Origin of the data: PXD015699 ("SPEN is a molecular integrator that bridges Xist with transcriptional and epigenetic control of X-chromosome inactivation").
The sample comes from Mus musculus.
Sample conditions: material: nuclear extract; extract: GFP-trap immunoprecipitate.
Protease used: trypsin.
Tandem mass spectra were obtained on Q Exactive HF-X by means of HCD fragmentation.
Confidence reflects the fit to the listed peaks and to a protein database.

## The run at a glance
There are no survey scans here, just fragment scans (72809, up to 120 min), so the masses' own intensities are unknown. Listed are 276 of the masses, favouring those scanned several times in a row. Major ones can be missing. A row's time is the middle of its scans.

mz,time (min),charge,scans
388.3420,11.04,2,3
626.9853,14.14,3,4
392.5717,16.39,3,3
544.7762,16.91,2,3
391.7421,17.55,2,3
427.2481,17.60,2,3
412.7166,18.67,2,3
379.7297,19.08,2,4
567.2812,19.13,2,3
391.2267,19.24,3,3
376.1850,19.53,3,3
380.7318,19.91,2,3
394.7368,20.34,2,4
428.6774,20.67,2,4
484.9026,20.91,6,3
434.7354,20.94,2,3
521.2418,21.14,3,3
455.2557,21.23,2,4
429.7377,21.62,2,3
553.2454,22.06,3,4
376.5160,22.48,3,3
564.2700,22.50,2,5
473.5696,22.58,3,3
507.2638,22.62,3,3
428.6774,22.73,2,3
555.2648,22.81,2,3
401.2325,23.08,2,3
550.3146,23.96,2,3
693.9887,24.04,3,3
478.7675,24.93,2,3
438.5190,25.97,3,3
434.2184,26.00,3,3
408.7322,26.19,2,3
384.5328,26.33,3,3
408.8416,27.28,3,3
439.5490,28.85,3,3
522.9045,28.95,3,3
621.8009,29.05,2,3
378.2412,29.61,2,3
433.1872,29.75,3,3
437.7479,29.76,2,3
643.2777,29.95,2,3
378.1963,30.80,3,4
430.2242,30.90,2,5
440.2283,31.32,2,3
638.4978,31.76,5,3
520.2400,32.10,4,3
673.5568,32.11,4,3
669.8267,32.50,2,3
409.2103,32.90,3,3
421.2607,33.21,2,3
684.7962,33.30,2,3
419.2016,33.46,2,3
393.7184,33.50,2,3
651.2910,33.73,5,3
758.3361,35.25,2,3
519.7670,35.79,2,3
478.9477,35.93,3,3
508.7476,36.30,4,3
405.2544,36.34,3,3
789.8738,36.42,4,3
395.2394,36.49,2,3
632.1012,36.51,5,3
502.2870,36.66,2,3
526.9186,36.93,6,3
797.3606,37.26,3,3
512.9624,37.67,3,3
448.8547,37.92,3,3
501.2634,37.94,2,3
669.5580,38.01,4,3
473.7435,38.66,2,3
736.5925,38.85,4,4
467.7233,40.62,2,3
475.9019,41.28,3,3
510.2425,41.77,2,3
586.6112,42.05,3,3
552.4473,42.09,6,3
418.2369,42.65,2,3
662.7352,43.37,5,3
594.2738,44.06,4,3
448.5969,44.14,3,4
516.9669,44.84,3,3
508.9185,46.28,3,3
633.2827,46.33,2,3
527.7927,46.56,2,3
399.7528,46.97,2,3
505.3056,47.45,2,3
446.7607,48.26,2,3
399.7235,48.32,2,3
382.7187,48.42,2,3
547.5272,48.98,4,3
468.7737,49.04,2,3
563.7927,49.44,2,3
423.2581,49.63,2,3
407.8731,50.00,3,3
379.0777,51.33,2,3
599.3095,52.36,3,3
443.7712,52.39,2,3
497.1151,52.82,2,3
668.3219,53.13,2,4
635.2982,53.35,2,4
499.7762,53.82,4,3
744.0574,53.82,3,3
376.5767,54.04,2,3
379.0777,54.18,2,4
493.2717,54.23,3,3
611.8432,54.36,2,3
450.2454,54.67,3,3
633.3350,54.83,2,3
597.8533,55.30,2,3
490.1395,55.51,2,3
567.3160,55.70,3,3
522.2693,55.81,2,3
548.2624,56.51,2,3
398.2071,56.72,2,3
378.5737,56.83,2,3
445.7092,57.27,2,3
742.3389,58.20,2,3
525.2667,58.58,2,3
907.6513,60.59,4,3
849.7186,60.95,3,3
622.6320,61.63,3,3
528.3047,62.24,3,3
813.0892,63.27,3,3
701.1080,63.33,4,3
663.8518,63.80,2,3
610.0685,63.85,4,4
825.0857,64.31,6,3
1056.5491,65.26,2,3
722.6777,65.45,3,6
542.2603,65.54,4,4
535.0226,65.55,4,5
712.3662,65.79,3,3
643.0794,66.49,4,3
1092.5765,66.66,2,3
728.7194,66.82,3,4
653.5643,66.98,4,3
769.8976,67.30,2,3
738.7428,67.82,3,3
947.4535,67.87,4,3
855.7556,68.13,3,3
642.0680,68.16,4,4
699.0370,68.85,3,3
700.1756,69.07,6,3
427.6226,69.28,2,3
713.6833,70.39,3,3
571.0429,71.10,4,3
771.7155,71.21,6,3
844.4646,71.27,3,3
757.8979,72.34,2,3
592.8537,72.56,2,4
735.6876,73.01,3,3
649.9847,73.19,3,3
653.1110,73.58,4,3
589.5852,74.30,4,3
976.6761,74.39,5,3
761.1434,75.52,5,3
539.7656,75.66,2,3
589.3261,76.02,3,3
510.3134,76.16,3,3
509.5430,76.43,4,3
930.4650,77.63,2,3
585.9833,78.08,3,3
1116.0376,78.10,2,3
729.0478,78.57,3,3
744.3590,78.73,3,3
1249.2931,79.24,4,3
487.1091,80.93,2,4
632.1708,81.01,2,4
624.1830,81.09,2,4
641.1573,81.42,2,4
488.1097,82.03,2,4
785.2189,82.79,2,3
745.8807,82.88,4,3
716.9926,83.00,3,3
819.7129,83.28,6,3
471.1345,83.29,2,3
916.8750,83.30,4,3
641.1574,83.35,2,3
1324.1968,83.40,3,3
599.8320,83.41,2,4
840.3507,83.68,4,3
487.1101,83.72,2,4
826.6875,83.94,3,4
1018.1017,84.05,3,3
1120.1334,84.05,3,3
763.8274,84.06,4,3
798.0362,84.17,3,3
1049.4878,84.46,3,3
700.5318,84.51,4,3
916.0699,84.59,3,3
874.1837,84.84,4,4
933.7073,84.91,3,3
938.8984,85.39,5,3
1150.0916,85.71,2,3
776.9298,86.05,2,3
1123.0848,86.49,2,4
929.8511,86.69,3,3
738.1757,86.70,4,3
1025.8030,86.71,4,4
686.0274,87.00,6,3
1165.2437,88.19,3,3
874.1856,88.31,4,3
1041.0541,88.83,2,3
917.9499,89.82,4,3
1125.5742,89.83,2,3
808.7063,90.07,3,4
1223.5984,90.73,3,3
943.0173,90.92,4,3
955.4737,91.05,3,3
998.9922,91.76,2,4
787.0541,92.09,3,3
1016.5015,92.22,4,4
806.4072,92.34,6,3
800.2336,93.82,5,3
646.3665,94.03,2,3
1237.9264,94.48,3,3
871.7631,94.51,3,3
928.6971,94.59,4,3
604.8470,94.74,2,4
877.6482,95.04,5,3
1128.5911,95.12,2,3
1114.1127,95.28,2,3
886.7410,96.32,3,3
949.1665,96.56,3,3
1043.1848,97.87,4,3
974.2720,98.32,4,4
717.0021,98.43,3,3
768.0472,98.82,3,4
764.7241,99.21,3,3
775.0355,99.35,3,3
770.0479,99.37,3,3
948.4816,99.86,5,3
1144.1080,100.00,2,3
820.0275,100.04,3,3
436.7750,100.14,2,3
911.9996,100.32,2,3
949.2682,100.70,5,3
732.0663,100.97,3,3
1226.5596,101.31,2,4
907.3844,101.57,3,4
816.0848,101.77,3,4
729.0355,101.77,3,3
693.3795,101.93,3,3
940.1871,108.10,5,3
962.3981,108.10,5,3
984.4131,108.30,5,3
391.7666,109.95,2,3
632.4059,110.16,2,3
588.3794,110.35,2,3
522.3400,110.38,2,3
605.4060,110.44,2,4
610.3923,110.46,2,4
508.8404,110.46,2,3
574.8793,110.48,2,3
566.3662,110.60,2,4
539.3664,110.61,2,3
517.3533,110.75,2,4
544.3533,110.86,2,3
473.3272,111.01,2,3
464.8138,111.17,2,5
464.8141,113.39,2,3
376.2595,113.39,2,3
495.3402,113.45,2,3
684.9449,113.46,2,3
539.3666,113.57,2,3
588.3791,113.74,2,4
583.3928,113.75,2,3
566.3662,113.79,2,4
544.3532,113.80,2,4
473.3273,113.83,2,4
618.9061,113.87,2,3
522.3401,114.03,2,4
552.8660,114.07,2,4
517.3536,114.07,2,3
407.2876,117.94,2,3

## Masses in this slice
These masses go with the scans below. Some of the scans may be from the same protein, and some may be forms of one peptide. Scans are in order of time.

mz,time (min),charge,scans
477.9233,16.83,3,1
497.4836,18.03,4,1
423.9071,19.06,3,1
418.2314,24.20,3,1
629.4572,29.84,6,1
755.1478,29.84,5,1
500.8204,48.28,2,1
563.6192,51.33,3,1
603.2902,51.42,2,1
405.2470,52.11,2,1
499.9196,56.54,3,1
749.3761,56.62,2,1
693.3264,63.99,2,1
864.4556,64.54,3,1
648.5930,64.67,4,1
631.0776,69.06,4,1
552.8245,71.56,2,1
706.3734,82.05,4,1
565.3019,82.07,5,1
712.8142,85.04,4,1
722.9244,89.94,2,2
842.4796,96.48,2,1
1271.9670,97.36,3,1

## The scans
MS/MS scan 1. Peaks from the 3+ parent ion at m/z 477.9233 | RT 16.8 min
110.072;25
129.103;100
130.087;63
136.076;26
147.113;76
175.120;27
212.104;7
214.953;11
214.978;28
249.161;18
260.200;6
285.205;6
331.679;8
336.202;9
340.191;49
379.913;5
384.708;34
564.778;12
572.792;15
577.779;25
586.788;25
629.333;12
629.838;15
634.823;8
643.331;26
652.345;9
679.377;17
Best hit: KRPRDDTDSTLK (prob. 90%)
Protein: Symplekin (Sympk, Q80X82)
Marked peaks: {"y1-H2O": 129.103, "y1-NH3": 130.087, "y1": 147.113, "y2": 260.200, "b2": 285.205, "b6 2+": 384.708, "b10-H2O 2+": 577.779, "b10 2+": 586.788, "b11-NH3 2+": 634.823, "b11 2+": 643.331, "y11 2+": 652.345}

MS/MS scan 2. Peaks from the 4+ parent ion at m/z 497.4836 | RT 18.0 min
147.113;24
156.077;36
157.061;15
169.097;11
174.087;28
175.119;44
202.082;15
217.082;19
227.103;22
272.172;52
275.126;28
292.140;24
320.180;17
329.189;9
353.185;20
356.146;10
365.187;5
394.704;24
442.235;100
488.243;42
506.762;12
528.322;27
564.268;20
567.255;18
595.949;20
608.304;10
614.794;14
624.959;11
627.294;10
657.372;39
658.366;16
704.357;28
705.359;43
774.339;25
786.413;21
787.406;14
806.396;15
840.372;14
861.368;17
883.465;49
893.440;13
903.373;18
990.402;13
Best hit: NSGSREQTDEPEEKQPR (prob. 99%)
Protein: Zinc finger CCCH domain-containing protein 8 (Zc3h8, Q9JJ48)
Marked peaks: {"a2": 174.087, "y1": 175.119, "b2": 202.082, "internal TD": 217.082, "internal EP": 227.103, "y2": 272.172, "y5-H2O 2+": 320.180, "y5 2+": 329.189, "internal EPE": 356.146, "y7 2+": 442.235, "y8 2+": 506.762, "y4": 528.322, "y9 2+": 564.268, "y15 3+": 595.949, "y10 2+": 614.794, "y16 3+": 624.959, "y5": 657.372, "y6": 786.413, "y7": 883.465}

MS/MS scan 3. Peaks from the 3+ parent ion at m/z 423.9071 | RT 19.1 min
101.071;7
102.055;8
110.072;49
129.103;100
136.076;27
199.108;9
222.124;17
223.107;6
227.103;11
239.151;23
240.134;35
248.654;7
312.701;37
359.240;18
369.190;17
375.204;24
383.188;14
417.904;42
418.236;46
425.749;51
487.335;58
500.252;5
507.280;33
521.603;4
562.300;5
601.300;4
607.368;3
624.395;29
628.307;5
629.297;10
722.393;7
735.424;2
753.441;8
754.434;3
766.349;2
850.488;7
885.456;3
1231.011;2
Best hit: QKYPEHAIRK (prob. 99%)
Protein: DNA replication licensing factor MCM5 (Mcm5, P49718)
Marked peaks: {"a1": 101.071, "Imm-E": 102.055, "Imm-H": 110.072, "y1-H2O": 129.103, "Imm-Y": 136.076, "internal PE-CO": 199.108, "internal PE": 227.103, "b2-H2O": 239.151, "b2-NH3": 240.134, "y5 2+": 312.701, "b6-H2O 2+": 383.188, "parent-H2O 3+": 417.904, "parent-NH3 3+": 418.236, "y7 2+": 425.749, "y4": 487.335, "b4-NH3": 500.252, "y8 2+": 507.280, "b9 2+": 562.300, "y5-NH3": 607.368, "y5": 624.395, "b5-H2O": 628.307, "b5-NH3": 629.297, "y6-H2O": 735.424, "y6": 753.441, "b6-NH3": 766.349, "y7": 850.488}

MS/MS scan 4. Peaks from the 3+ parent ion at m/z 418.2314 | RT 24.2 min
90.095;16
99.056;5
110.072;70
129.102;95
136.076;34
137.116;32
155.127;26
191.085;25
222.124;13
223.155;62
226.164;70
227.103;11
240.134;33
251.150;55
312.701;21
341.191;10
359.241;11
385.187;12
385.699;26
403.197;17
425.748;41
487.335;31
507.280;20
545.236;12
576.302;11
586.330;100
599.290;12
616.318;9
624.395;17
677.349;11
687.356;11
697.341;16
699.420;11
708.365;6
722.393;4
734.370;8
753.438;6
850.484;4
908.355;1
Compared with scan 3, this peptide measures about 17.03 Da lighter. Shared peaks include that scan's y4, y5, y5 2+, y6, y7, y7 2+ and y8 2+.
Best hit: [Gln->pyro-Glu]-QKYPEHAIRK (prob. 99%)
Protein: DNA replication licensing factor MCM5 (Mcm5, P49718)
Marked peaks: {"Imm-H": 110.072, "y1-H2O": 129.102, "Imm-Y": 136.076, "b2-H2O": 222.124, "b2": 240.134, "y5 2+": 312.701, "b3-H2O": 385.187, "b3": 403.197, "y7 2+": 425.748, "y4": 487.335, "y8 2+": 507.280, "y5": 624.395, "y6": 753.438, "y7": 850.484}

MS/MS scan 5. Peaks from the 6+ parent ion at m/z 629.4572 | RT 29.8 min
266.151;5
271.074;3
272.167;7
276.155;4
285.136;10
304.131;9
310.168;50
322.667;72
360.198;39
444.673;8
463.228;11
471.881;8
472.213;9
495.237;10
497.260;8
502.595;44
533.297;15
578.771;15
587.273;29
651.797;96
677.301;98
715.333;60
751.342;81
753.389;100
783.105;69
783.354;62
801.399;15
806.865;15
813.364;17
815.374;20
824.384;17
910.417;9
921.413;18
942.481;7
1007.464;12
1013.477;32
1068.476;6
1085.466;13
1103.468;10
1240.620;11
Best hit: SSDERPVSGQDRDRDSQNLQAQEEERDFHNAR (prob. 90%)
Protein: Smad nuclear-interacting protein 1 (Snip1, Q8BIZ6)
Marked peaks: {"internal FH": 285.136, "y5 2+": 322.667, "y3": 360.198, "y4": 497.260, "y9 2+": 587.273, "y10 2+": 651.797, "b18 3+": 677.301, "y12 2+": 751.342, "y13-NH3 2+": 806.865, "y13 2+": 815.374, "y22 3+": 910.417, "y18-NH3 2+": 1085.466}

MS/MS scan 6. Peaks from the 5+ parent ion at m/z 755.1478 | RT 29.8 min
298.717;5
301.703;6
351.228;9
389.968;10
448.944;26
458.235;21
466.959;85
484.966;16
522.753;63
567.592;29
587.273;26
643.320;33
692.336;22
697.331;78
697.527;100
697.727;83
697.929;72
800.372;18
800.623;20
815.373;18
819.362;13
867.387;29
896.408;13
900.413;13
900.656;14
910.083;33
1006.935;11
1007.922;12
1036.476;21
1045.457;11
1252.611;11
Best hit: SSDERPVSGQDRDRDSQNLQAQEEERDFHNAR (prob. 60%)
Protein: Smad nuclear-interacting protein 1 (Snip1, Q8BIZ6), if the peptide is right
Marked peaks: {"y7 2+": 458.235, "y8 2+": 522.753, "b15 3+": 567.592, "y9 2+": 587.273, "y29 5+": 697.331, "y29 5+ iso1": 697.527, "y29 5+ iso2": 697.727, "y29 5+ iso3": 697.929, "y13 2+": 815.373, "b24 3+": 910.083, "b18-NH3 2+": 1006.935, "y17 2+": 1036.476}

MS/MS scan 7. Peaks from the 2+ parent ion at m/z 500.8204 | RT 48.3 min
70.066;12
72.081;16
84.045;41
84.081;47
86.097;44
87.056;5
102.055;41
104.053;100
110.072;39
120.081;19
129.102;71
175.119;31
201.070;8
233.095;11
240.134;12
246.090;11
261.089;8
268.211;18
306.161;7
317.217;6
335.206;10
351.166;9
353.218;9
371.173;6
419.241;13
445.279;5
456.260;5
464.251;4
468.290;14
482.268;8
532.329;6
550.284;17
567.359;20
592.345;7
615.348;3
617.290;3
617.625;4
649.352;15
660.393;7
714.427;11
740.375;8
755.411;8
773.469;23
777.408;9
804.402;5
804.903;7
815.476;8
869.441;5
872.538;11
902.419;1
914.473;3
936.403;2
Best hit: KVLQLMLR (prob. 99%)
Protein: DNA replication licensing factor MCM5 (Mcm5, P49718)
Marked peaks: {"Imm-V": 72.081, "Imm-Q-NH3": 84.045, "Imm-K-NH3": 84.081, "Imm-L/I": 86.097, "Imm-M": 104.053, "y1": 175.119, "y3": 419.241, "y4": 532.329, "y5": 660.393, "y6": 773.469, "y7": 872.538}
Likely co-fragmented peptide: EKLEMEMEAARHEHQVMLMR, charge 5, m/z 500.44; its peaks: y2 306.161, y4 550.284, y5 649.352, y6 777.408, y7 914.473

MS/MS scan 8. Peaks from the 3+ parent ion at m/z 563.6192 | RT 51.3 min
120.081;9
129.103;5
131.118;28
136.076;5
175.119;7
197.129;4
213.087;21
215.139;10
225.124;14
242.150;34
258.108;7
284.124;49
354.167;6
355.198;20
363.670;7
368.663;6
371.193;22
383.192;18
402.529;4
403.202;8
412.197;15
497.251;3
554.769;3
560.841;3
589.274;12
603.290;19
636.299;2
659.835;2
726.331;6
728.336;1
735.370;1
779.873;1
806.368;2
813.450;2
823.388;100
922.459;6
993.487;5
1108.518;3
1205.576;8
Best hit: LQELPDAVPHGEMPR (prob. 99%)
Protein: DNA replication licensing factor MCM5 (Mcm5, P49718)
Marked peaks: {"y1": 175.119, "internal VP": 197.129, "internal PD": 213.087, "b2-NH3": 225.124, "b2": 242.150, "internal QE": 258.108, "internal PDA": 284.124, "b3-NH3": 354.167, "y6 2+": 363.670, "b3": 371.193, "internal PDAV": 383.192, "y7 2+": 412.197, "y9 2+": 497.251, "y10 2+": 554.769, "y5": 589.274, "y11 2+": 603.290, "y12 2+": 659.835, "y6": 726.331, "y14-NH3 2+": 779.873, "y7-NH3": 806.368, "y7": 823.388, "y8": 922.459, "y9": 993.487, "y10": 1108.518, "y11": 1205.576}

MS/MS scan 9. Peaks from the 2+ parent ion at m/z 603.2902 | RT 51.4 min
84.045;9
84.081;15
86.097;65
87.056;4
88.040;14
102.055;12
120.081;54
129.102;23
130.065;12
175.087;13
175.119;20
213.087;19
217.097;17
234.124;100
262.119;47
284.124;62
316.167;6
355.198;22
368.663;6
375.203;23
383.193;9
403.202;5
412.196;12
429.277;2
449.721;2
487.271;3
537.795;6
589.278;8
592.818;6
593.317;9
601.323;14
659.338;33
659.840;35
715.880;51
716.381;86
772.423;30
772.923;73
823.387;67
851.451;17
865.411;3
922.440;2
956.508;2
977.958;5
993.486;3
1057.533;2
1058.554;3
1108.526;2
Against scan 8, the neutral mass is about 483.27 Da lighter. The peaks in common include scan 8's y1, y5, y7, y7 2+, y9 and y10.
Best hit: PDAVPHGEMPR (prob. 99%)
Protein: DNA replication licensing factor MCM5 (Mcm5, P49718)
Marked peaks: {"Imm-E-H2O": 84.045, "Imm-D": 88.040, "Imm-E": 102.055, "y1": 175.119, "b2": 213.087, "b3": 284.124, "a4": 355.198, "b4": 383.193, "y7 2+": 412.196, "y5": 589.278, "y7": 823.387, "y9": 993.486, "y10": 1108.526}

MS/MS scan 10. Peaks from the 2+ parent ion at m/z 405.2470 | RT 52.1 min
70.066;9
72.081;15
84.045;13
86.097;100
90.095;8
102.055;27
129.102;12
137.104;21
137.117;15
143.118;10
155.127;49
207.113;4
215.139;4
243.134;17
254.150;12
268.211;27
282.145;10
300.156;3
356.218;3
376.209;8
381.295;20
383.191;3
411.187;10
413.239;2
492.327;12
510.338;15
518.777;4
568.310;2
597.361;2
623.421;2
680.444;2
Best hit: TTPEIIK[Label:13C(6)15N(2)] (prob. 98%)
Protein: Treslin (Ticrr, Q8BQ33)
Marked peaks: {"Imm-P": 70.066, "Imm-E-H2O": 84.045, "Imm-L/I": 86.097, "Imm-E": 102.055, "y1-H2O": 137.117, "y1": 155.127, "internal EI-CO": 215.139, "internal EI": 243.134, "y2": 268.211, "b3-H2O": 282.145, "b3": 300.156, "internal EII": 356.218, "y3": 381.295, "b4-H2O": 411.187, "y4-H2O": 492.327, "y4": 510.338}

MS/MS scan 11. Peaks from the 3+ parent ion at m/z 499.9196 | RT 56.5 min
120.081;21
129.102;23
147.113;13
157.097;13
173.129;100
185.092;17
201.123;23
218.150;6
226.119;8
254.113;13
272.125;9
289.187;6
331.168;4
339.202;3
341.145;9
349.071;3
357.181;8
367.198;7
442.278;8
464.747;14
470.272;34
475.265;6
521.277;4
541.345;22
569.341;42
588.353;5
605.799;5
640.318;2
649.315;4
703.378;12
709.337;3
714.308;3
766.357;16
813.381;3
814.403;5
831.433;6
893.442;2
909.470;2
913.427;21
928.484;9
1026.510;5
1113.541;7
Best hit: SISPSIFGGMDMKK (prob. 99%)
Protein: DNA replication licensing factor MCM5 (Mcm5, P49718)
Marked peaks: {"Imm-F": 120.081, "y1-H2O": 129.102, "y1": 147.113, "internal SP-CO": 157.097, "a2": 173.129, "internal SP": 185.092, "b2": 201.123, "internal SPS-H2O": 254.113, "internal SPS": 272.125, "b4-H2O": 367.198, "y4": 521.277, "y11 2+": 605.799, "y12-H2O 2+": 640.318, "y12 2+": 649.315, "y6": 709.337, "y7": 766.357, "y8": 913.427, "y9": 1026.510, "y10": 1113.541}
Likely co-fragmented peptide: ARELVPQDLWAAK, charge 3, m/z 499.61; its peaks: y2 218.150, y3 289.187, b4 470.272, y4 475.265, b5 569.341, y5 588.353, y6 703.378, y7 831.433, y8 928.484

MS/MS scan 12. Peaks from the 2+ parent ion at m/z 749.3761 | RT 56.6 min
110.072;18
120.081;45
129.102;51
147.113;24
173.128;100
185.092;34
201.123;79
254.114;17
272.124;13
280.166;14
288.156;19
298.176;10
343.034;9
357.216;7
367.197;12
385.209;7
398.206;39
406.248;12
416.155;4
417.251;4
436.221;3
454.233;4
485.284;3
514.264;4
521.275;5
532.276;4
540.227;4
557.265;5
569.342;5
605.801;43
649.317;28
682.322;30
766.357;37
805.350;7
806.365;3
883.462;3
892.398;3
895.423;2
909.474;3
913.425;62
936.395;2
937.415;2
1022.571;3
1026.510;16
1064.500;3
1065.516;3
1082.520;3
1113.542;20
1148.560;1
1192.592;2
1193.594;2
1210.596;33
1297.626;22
The same neutral mass as scan 11, in a different charge state and at about the same time. Recurring here: that scan's y1, y4, y7, y8, y9, y10, y11 2+ and y12 2+.
Best hit: SISPSIFGGMDMKK (prob. 99%)
Protein: DNA replication licensing factor MCM5 (Mcm5, P49718)
Marked peaks: {"Imm-F": 120.081, "y1-H2O": 129.102, "y1": 147.113, "a2": 173.128, "internal SP": 185.092, "b2": 201.123, "internal SPS-H2O": 254.114, "internal SPS": 272.124, "internal ISP-H2O": 280.166, "b3": 288.156, "internal ISP": 298.176, "a4": 357.216, "b4-H2O": 367.197, "b4": 385.209, "y3": 406.248, "b5-H2O": 454.233, "y4": 521.275, "y11 2+": 605.801, "y12 2+": 649.317, "y7": 766.357, "y8-H2O": 895.423, "y8": 913.425, "y9": 1026.510, "y10": 1113.542, "y11-H2O": 1192.592, "y11-H2O iso1": 1193.594, "y11": 1210.596, "y12": 1297.626}

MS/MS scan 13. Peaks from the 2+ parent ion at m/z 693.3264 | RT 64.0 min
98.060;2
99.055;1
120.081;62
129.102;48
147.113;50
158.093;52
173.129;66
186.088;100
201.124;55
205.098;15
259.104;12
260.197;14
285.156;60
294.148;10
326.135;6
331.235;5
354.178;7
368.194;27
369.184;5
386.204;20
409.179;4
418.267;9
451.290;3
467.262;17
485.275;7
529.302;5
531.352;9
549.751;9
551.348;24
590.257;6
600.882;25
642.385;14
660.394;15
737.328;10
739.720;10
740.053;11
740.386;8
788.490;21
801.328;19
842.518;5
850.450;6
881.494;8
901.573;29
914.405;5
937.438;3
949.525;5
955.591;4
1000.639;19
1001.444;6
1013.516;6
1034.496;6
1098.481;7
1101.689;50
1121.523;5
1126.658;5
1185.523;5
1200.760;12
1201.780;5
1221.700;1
Compared with scan 11, this peptide measures about 112.10 Da lighter. The peaks in common include scan 11's b2 and y1. Moved by the same mass, divided by the ion's charge: that scan's y4 to 409.179 (y3 here), y8 to 801.328 (y7 here), y9 to 914.405 (y8 here), y10 to 1001.444 (y9 here), y11 2+ to 549.751 (y10 2+ here).
Best hit: SISPSIFGGMDM[Oxidation]K (prob. 98%)
Protein: DNA replication licensing factor MCM5 (Mcm5, P49718)
Marked peaks: {"Imm-F": 120.081, "y1-H2O": 129.102, "y1": 147.113, "a2": 173.129, "b2": 201.124, "y2": 294.148, "y3": 409.179, "y10 2+": 549.751, "y6-CH4SO": 590.257, "y7-CH4SO": 737.328, "y7": 801.328, "y8": 914.405, "y9": 1001.444, "y10-CH4SO": 1034.496, "y11": 1185.523}
Likely co-fragmented peptide: NAVTVLKELSAIK, charge 2, m/z 693.42; its peaks: b2 186.088, y2 260.197, b3 285.156, y3 331.235, b4 386.204, y4 418.267, b5 485.275, y5 531.352, y6 660.394, y7 788.490, y8 901.573, y9 1000.639, y10 1101.689, y11 1200.760

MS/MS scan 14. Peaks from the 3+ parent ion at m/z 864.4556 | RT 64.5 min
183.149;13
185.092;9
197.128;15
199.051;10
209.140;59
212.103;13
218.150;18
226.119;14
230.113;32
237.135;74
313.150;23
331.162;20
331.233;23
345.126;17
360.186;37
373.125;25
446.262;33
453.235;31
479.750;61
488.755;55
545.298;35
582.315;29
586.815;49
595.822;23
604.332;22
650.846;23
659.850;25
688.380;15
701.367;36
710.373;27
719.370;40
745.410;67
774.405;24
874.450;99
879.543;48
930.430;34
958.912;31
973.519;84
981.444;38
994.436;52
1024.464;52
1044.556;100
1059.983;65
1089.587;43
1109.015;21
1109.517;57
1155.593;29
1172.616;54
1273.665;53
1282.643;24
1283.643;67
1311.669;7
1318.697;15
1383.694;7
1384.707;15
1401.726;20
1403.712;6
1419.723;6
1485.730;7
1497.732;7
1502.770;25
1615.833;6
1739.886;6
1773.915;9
Best hit: HVMTLHVSALTQTQAVEGEIDLAK (prob. 99%)
Protein: DNA replication licensing factor MCM5 (Mcm5, P49718)
Marked peaks: {"a2": 209.140, "internal TQ-H2O": 212.103, "y2": 218.150, "internal TQ": 230.113, "b2": 237.135, "internal TQT-H2O": 313.150, "internal TQT": 331.162, "y3": 331.233, "b6 2+": 360.186, "y4": 446.262, "b8 2+": 453.235, "b9-H2O 2+": 479.750, "b9 2+": 488.755, "b10 2+": 545.298, "y11 2+": 586.815, "b11 2+": 595.822, "b12-H2O 2+": 650.846, "b12 2+": 659.850, "y13 2+": 701.367, "b13 2+": 710.373, "b6": 719.370, "y7": 745.410, "b14 2+": 774.405, "y8": 874.450, "y9": 973.519, "y10": 1044.556, "b10": 1089.587, "y11-NH3": 1155.593, "y11": 1172.616, "y12": 1273.665, "b12": 1318.697, "y13-NH3": 1384.707, "y13": 1401.726, "y14-NH3": 1485.730, "y14": 1502.770, "y17": 1773.915}

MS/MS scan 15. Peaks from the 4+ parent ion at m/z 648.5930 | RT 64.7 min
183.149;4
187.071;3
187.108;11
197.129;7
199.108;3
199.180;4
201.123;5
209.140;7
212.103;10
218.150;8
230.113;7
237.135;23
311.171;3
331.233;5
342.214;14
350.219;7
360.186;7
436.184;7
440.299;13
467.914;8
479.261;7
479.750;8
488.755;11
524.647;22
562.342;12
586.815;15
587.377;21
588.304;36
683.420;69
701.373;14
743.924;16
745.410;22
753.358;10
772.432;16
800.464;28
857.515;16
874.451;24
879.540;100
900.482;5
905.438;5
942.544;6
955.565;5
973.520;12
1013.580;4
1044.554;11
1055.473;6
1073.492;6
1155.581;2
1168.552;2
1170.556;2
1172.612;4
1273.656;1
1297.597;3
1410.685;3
Same neutral mass as scan 14, at another charge and at about the same time. Shared peaks include that scan's y3, y7, y8, y9, y10, y11, y11 2+ and y12.
Best hit: HVMTLHVSALTQTQAVEGEIDLAK (prob. 99%)
Protein: DNA replication licensing factor MCM5 (Mcm5, P49718)
Marked peaks: {"y2-NH3": 201.123, "a2": 209.140, "y2": 218.150, "b2": 237.135, "y3": 331.233, "internal LHV": 350.219, "b6 2+": 360.186, "b9-H2O 2+": 479.750, "b9 2+": 488.755, "y11 2+": 586.815, "y7": 745.410, "y8": 874.451, "y9": 973.520, "y10": 1044.554, "y11-NH3": 1155.581, "y11": 1172.612, "y12": 1273.656}

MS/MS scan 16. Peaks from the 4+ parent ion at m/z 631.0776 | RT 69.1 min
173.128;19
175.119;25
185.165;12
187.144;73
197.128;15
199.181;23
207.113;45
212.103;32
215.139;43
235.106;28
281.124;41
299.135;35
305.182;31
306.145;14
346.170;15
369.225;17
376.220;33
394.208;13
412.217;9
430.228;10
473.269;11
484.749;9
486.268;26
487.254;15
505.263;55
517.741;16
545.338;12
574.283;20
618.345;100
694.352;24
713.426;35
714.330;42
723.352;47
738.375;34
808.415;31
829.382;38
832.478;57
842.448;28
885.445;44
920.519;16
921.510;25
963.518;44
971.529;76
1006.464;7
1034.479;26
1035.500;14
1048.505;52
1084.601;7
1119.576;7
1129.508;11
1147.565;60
Best hit: SFTPHQQAHIPNSIMTILEATGK (prob. 90%)
Protein: Symplekin (Sympk, Q80X82)
Marked peaks: {"internal TI-CO": 187.144, "internal TI-H2O": 197.128, "a2": 207.113, "internal PN": 212.103, "internal TI": 215.139, "b2": 235.106, "internal PNS-H2O": 281.124, "internal PNS": 299.135, "y3": 305.182, "y4": 376.220, "internal IPNS": 412.217, "y5-H2O": 487.254, "y5": 505.263, "b9 2+": 517.741, "b10 2+": 574.283, "y6": 618.345, "y7-H2O": 713.426, "b13 2+": 723.352, "y8": 832.478, "y9": 963.518, "b9": 1034.479, "a10": 1119.576, "b10": 1147.565}

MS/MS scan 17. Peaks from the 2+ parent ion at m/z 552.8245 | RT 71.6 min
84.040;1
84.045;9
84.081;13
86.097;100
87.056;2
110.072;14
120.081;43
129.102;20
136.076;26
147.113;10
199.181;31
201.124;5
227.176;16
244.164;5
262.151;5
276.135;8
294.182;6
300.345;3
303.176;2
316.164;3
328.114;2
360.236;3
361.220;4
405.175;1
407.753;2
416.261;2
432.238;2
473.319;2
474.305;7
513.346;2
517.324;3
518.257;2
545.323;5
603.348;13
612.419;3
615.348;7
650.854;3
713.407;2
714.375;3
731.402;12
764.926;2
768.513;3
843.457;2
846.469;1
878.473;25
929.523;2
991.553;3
Best hit: LLFQELVSR (prob. 99%)
Protein: Treslin (Ticrr, Q8BQ33)
Marked peaks: {"Imm-E-H2O": 84.045, "Imm-L/I": 86.097, "Imm-F": 120.081, "a2": 199.181, "b2": 227.176, "y2": 262.151, "internal FQ": 276.135, "y3": 361.220, "internal FQE": 405.175, "y4": 474.305, "internal LFQE": 518.257, "y5": 603.348, "y6-NH3": 714.375, "y6": 731.402, "y7": 878.473, "y8": 991.553}

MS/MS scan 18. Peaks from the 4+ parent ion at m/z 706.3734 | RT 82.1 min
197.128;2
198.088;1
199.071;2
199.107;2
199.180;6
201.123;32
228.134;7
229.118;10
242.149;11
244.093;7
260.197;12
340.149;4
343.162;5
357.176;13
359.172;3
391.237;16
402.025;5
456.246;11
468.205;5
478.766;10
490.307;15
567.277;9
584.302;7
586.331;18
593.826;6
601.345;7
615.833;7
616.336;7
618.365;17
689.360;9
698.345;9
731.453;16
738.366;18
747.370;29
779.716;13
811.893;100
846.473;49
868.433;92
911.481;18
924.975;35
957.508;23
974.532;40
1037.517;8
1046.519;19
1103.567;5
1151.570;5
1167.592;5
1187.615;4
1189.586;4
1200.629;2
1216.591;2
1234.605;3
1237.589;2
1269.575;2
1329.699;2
Best hit: EVADEVTRPRPAGDELLQDIQVMLK (prob. 90%)
Protein: DNA replication licensing factor MCM5 (Mcm5, P49718)
Marked peaks: {"a2": 201.123, "internal QV": 228.134, "b2": 229.118, "internal LQ": 242.149, "internal QD": 244.093, "y2": 260.197, "internal LQD": 357.176, "internal QVM": 359.172, "y3": 391.237, "internal DIQV": 456.246, "y8-H2O 2+": 478.766, "y4": 490.307, "y5": 618.365, "y6": 731.453, "b14-H2O 2+": 738.366, "b14 2+": 747.370, "b15 2+": 811.893, "y7": 846.473, "b16 2+": 868.433, "b17 2+": 924.975, "y8-NH3": 957.508, "y8": 974.532, "b19-H2O 2+": 1037.517, "b19 2+": 1046.519}

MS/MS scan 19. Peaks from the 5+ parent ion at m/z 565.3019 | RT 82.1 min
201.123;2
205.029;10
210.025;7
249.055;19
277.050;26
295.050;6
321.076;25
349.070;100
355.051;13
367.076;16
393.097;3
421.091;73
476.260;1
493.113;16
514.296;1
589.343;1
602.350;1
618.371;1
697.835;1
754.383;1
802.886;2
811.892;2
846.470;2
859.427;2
The same neutral mass as scan 18, at another charge and at about the same time. Shared peaks include that scan's b15 2+, y5 and y7.
Best hit: EVADEVTRPRPAGDELLQDIQVMLK (prob. 60%)
Protein: DNA replication licensing factor MCM5 (Mcm5, P49718), if the peptide is right
Marked peaks: {"a2": 201.123, "y5": 618.371, "b15-H2O 2+": 802.886, "b15 2+": 811.892, "y7": 846.470, "b16-H2O 2+": 859.427}

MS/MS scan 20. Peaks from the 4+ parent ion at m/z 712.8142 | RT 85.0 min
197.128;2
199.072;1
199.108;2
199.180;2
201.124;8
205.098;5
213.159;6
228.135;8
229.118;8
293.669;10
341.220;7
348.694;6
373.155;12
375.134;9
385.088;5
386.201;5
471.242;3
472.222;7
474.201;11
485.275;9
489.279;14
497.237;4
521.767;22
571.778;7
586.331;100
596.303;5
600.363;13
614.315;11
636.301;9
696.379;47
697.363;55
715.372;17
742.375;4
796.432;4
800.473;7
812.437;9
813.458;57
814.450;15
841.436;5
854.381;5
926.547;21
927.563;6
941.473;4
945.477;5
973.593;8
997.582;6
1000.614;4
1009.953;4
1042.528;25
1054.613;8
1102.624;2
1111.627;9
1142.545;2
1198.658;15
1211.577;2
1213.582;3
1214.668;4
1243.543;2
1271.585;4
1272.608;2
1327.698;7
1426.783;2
Best hit: [Acetyl]-SGFDDPGIFYSDSFGGDPGAEEGQARK (prob. 60%)
Protein: DNA replication licensing factor MCM5 (Mcm5, P49718), if the peptide is right
Marked peaks: {"y10 2+": 521.767, "y13 2+": 636.301, "y17 2+": 854.381, "y9": 945.477, "y10": 1042.528, "y13": 1271.585}

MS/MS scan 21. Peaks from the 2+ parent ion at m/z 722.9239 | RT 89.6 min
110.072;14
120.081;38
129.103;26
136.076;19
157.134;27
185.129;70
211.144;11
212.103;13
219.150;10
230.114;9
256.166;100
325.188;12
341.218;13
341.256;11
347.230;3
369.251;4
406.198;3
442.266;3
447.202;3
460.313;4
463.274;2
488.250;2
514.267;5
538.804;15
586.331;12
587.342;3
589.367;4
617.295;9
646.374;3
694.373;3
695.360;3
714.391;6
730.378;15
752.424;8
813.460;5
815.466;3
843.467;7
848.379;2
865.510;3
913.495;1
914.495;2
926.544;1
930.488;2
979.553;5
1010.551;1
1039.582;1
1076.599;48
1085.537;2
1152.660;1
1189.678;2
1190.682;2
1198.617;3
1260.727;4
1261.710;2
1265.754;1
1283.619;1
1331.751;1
Best hit: LAALPNIYELISK (prob. 99%)
Protein: DNA replication licensing factor MCM5 (Mcm5, P49718)
Marked peaks: {"y1-H2O": 129.103, "Imm-Y": 136.076, "a2": 157.134, "b2": 185.129, "internal LP": 211.144, "internal PN": 212.103, "b3": 256.166, "internal LPN": 325.188, "a4": 341.256, "y3": 347.230, "b4": 369.251, "internal IYE": 406.198, "y4": 460.313, "internal PNIY": 488.250, "y9 2+": 538.804, "y5": 589.367, "internal PNIYE": 617.295, "internal PNIYEL": 730.378, "y6": 752.424, "y7": 865.510, "y8": 979.553, "y9": 1076.599, "y10": 1189.678, "y10 iso1": 1190.682, "y11": 1260.727, "y12": 1331.751}

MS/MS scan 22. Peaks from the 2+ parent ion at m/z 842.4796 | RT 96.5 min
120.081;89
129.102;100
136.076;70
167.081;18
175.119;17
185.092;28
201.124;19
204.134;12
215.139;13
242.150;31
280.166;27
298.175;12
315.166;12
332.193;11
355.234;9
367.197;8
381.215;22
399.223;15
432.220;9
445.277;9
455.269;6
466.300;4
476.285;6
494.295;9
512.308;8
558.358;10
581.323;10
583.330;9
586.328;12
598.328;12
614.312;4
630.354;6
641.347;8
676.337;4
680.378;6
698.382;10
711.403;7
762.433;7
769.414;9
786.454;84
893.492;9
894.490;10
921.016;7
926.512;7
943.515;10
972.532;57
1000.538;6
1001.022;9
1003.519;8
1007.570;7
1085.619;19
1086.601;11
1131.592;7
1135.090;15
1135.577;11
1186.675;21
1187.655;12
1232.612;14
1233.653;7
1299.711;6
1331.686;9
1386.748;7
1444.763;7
Best hit: LSPSLTLWPMLLQGK (prob. 99%)
Protein: Putative ATP-dependent RNA helicase TDRD12 (Tdrd12, Q9CWU0)
Marked peaks: {"y1-H2O": 129.102, "b2": 201.124, "y2": 204.134, "b3-H2O": 280.166, "b3": 298.175, "y3-NH3": 315.166, "y3": 332.193, "internal LLQ": 355.234, "b4-H2O": 367.197, "internal PSLT": 399.223, "y4": 445.277, "internal PMLL": 455.269, "internal PSLTL": 512.308, "y5": 558.358, "internal PMLLQ": 583.330, "y7": 786.454, "y8": 972.532, "y9": 1085.619, "y10": 1186.675}

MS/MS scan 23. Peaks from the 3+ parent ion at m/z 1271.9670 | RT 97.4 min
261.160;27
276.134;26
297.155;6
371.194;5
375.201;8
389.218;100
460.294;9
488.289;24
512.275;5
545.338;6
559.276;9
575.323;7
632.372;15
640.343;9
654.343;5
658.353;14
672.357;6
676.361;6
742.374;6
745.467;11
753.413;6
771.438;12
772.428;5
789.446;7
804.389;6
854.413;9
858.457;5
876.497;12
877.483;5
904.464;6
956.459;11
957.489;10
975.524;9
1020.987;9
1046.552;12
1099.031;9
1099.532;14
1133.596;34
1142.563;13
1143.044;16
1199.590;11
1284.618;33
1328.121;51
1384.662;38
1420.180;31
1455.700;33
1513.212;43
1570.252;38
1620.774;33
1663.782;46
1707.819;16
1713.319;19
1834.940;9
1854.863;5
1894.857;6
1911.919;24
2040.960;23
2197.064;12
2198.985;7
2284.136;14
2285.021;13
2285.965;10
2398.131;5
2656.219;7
Best hit: LFQVSTLDAALSGNLSGVEGFTTQEDQEMLSRIEK (prob. 99%)
Protein: DNA replication licensing factor MCM5 (Mcm5, P49718)
Marked peaks: {"b2": 261.160, "internal FQ": 276.134, "internal LDAA": 371.194, "internal FQV": 375.201, "b3": 389.218, "a4": 460.294, "b4": 488.289, "y4": 545.338, "b5": 575.323, "y5": 632.372, "b6-H2O": 658.353, "b6": 676.361, "y6": 745.467, "b7-H2O": 771.438, "b7-NH3": 772.428, "b7": 789.446, "y14 2+": 854.413, "y7": 876.497, "b8": 904.464, "y16 2+": 956.459, "b9-H2O": 957.489, "b9": 975.524, "y17 2+": 1020.987, "b10": 1046.552, "y19 2+": 1099.031, "y19 2+ iso1": 1099.532, "y9": 1133.596, "y20 2+": 1142.563, "y23 2+": 1284.618, "y24 2+": 1328.121, "y25 2+": 1384.662, "y26 2+": 1420.180, "y27 2+": 1455.700, "y28 2+": 1513.212, "y31 2+": 1663.782, "y14": 1707.819, "b32 2+": 1713.319, "y15": 1854.863, "y16-NH3": 1894.857, "y16": 1911.919, "y17": 2040.960, "y19": 2197.064}

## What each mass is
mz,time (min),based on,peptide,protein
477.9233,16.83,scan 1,KRPRDDTDSTLK,Sympk
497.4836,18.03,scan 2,NSGSREQTDEPEEKQPR,Zc3h8
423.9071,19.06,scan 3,QKYPEHAIRK,Mcm5
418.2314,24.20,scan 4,[Gln->pyro-Glu]-QKYPEHAIRK,Mcm5
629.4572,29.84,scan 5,SSDERPVSGQDRDRDSQNLQAQEEERDFHNAR,Snip1
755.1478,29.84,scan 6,SSDERPVSGQDRDRDSQNLQAQEEERDFHNAR (uncertain),"Snip1, if the peptide is right"
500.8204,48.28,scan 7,KVLQLMLR,Mcm5
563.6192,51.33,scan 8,LQELPDAVPHGEMPR,Mcm5
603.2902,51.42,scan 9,PDAVPHGEMPR,Mcm5
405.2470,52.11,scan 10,TTPEIIK[Label:13C(6)15N(2)],Ticrr
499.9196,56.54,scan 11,SISPSIFGGMDMKK,Mcm5
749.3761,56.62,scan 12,SISPSIFGGMDMKK,Mcm5
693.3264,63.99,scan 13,SISPSIFGGMDM[Oxidation]K,Mcm5
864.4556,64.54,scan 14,HVMTLHVSALTQTQAVEGEIDLAK,Mcm5
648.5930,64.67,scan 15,HVMTLHVSALTQTQAVEGEIDLAK,Mcm5
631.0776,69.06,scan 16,SFTPHQQAHIPNSIMTILEATGK,Sympk
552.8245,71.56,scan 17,LLFQELVSR,Ticrr
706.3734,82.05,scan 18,EVADEVTRPRPAGDELLQDIQVMLK,Mcm5
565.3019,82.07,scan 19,EVADEVTRPRPAGDELLQDIQVMLK (uncertain),"Mcm5, if the peptide is right"
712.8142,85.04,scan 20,[Acetyl]-SGFDDPGIFYSDSFGGDPGAEEGQARK (uncertain),"Mcm5, if the peptide is right"
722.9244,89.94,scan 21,LAALPNIYELISK,Mcm5
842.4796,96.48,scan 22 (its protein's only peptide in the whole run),LSPSLTLWPMLLQGK,Tdrd12 (rests on one peptide)
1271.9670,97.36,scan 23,LFQVSTLDAALSGNLSGVEGFTTQEDQEMLSRIEK,Mcm5

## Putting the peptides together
- Scans 1 and 16: 2 peptides of Symplekin (Sympk, Q80X82). These scans cover residues 347-358 and 1081-1103 of its 1288 residues.
- Scans 3, 4, 7, 8, 9, 11, 12, 13, 14, 15, 18, 21 and 23: 10 peptides of DNA replication licensing factor MCM5 (Mcm5, P49718). These scans cover residues 105-129, 229-243, 325-351, 535-558, 643-677 and 701-717 of its 734 residues. Scans 19 and 20 may belong here too.
- Scans 10 and 17: 2 peptides of Treslin (Ticrr, Q8BQ33). These scans cover residues 377-385 and 1662-1668 of its 1889 residues.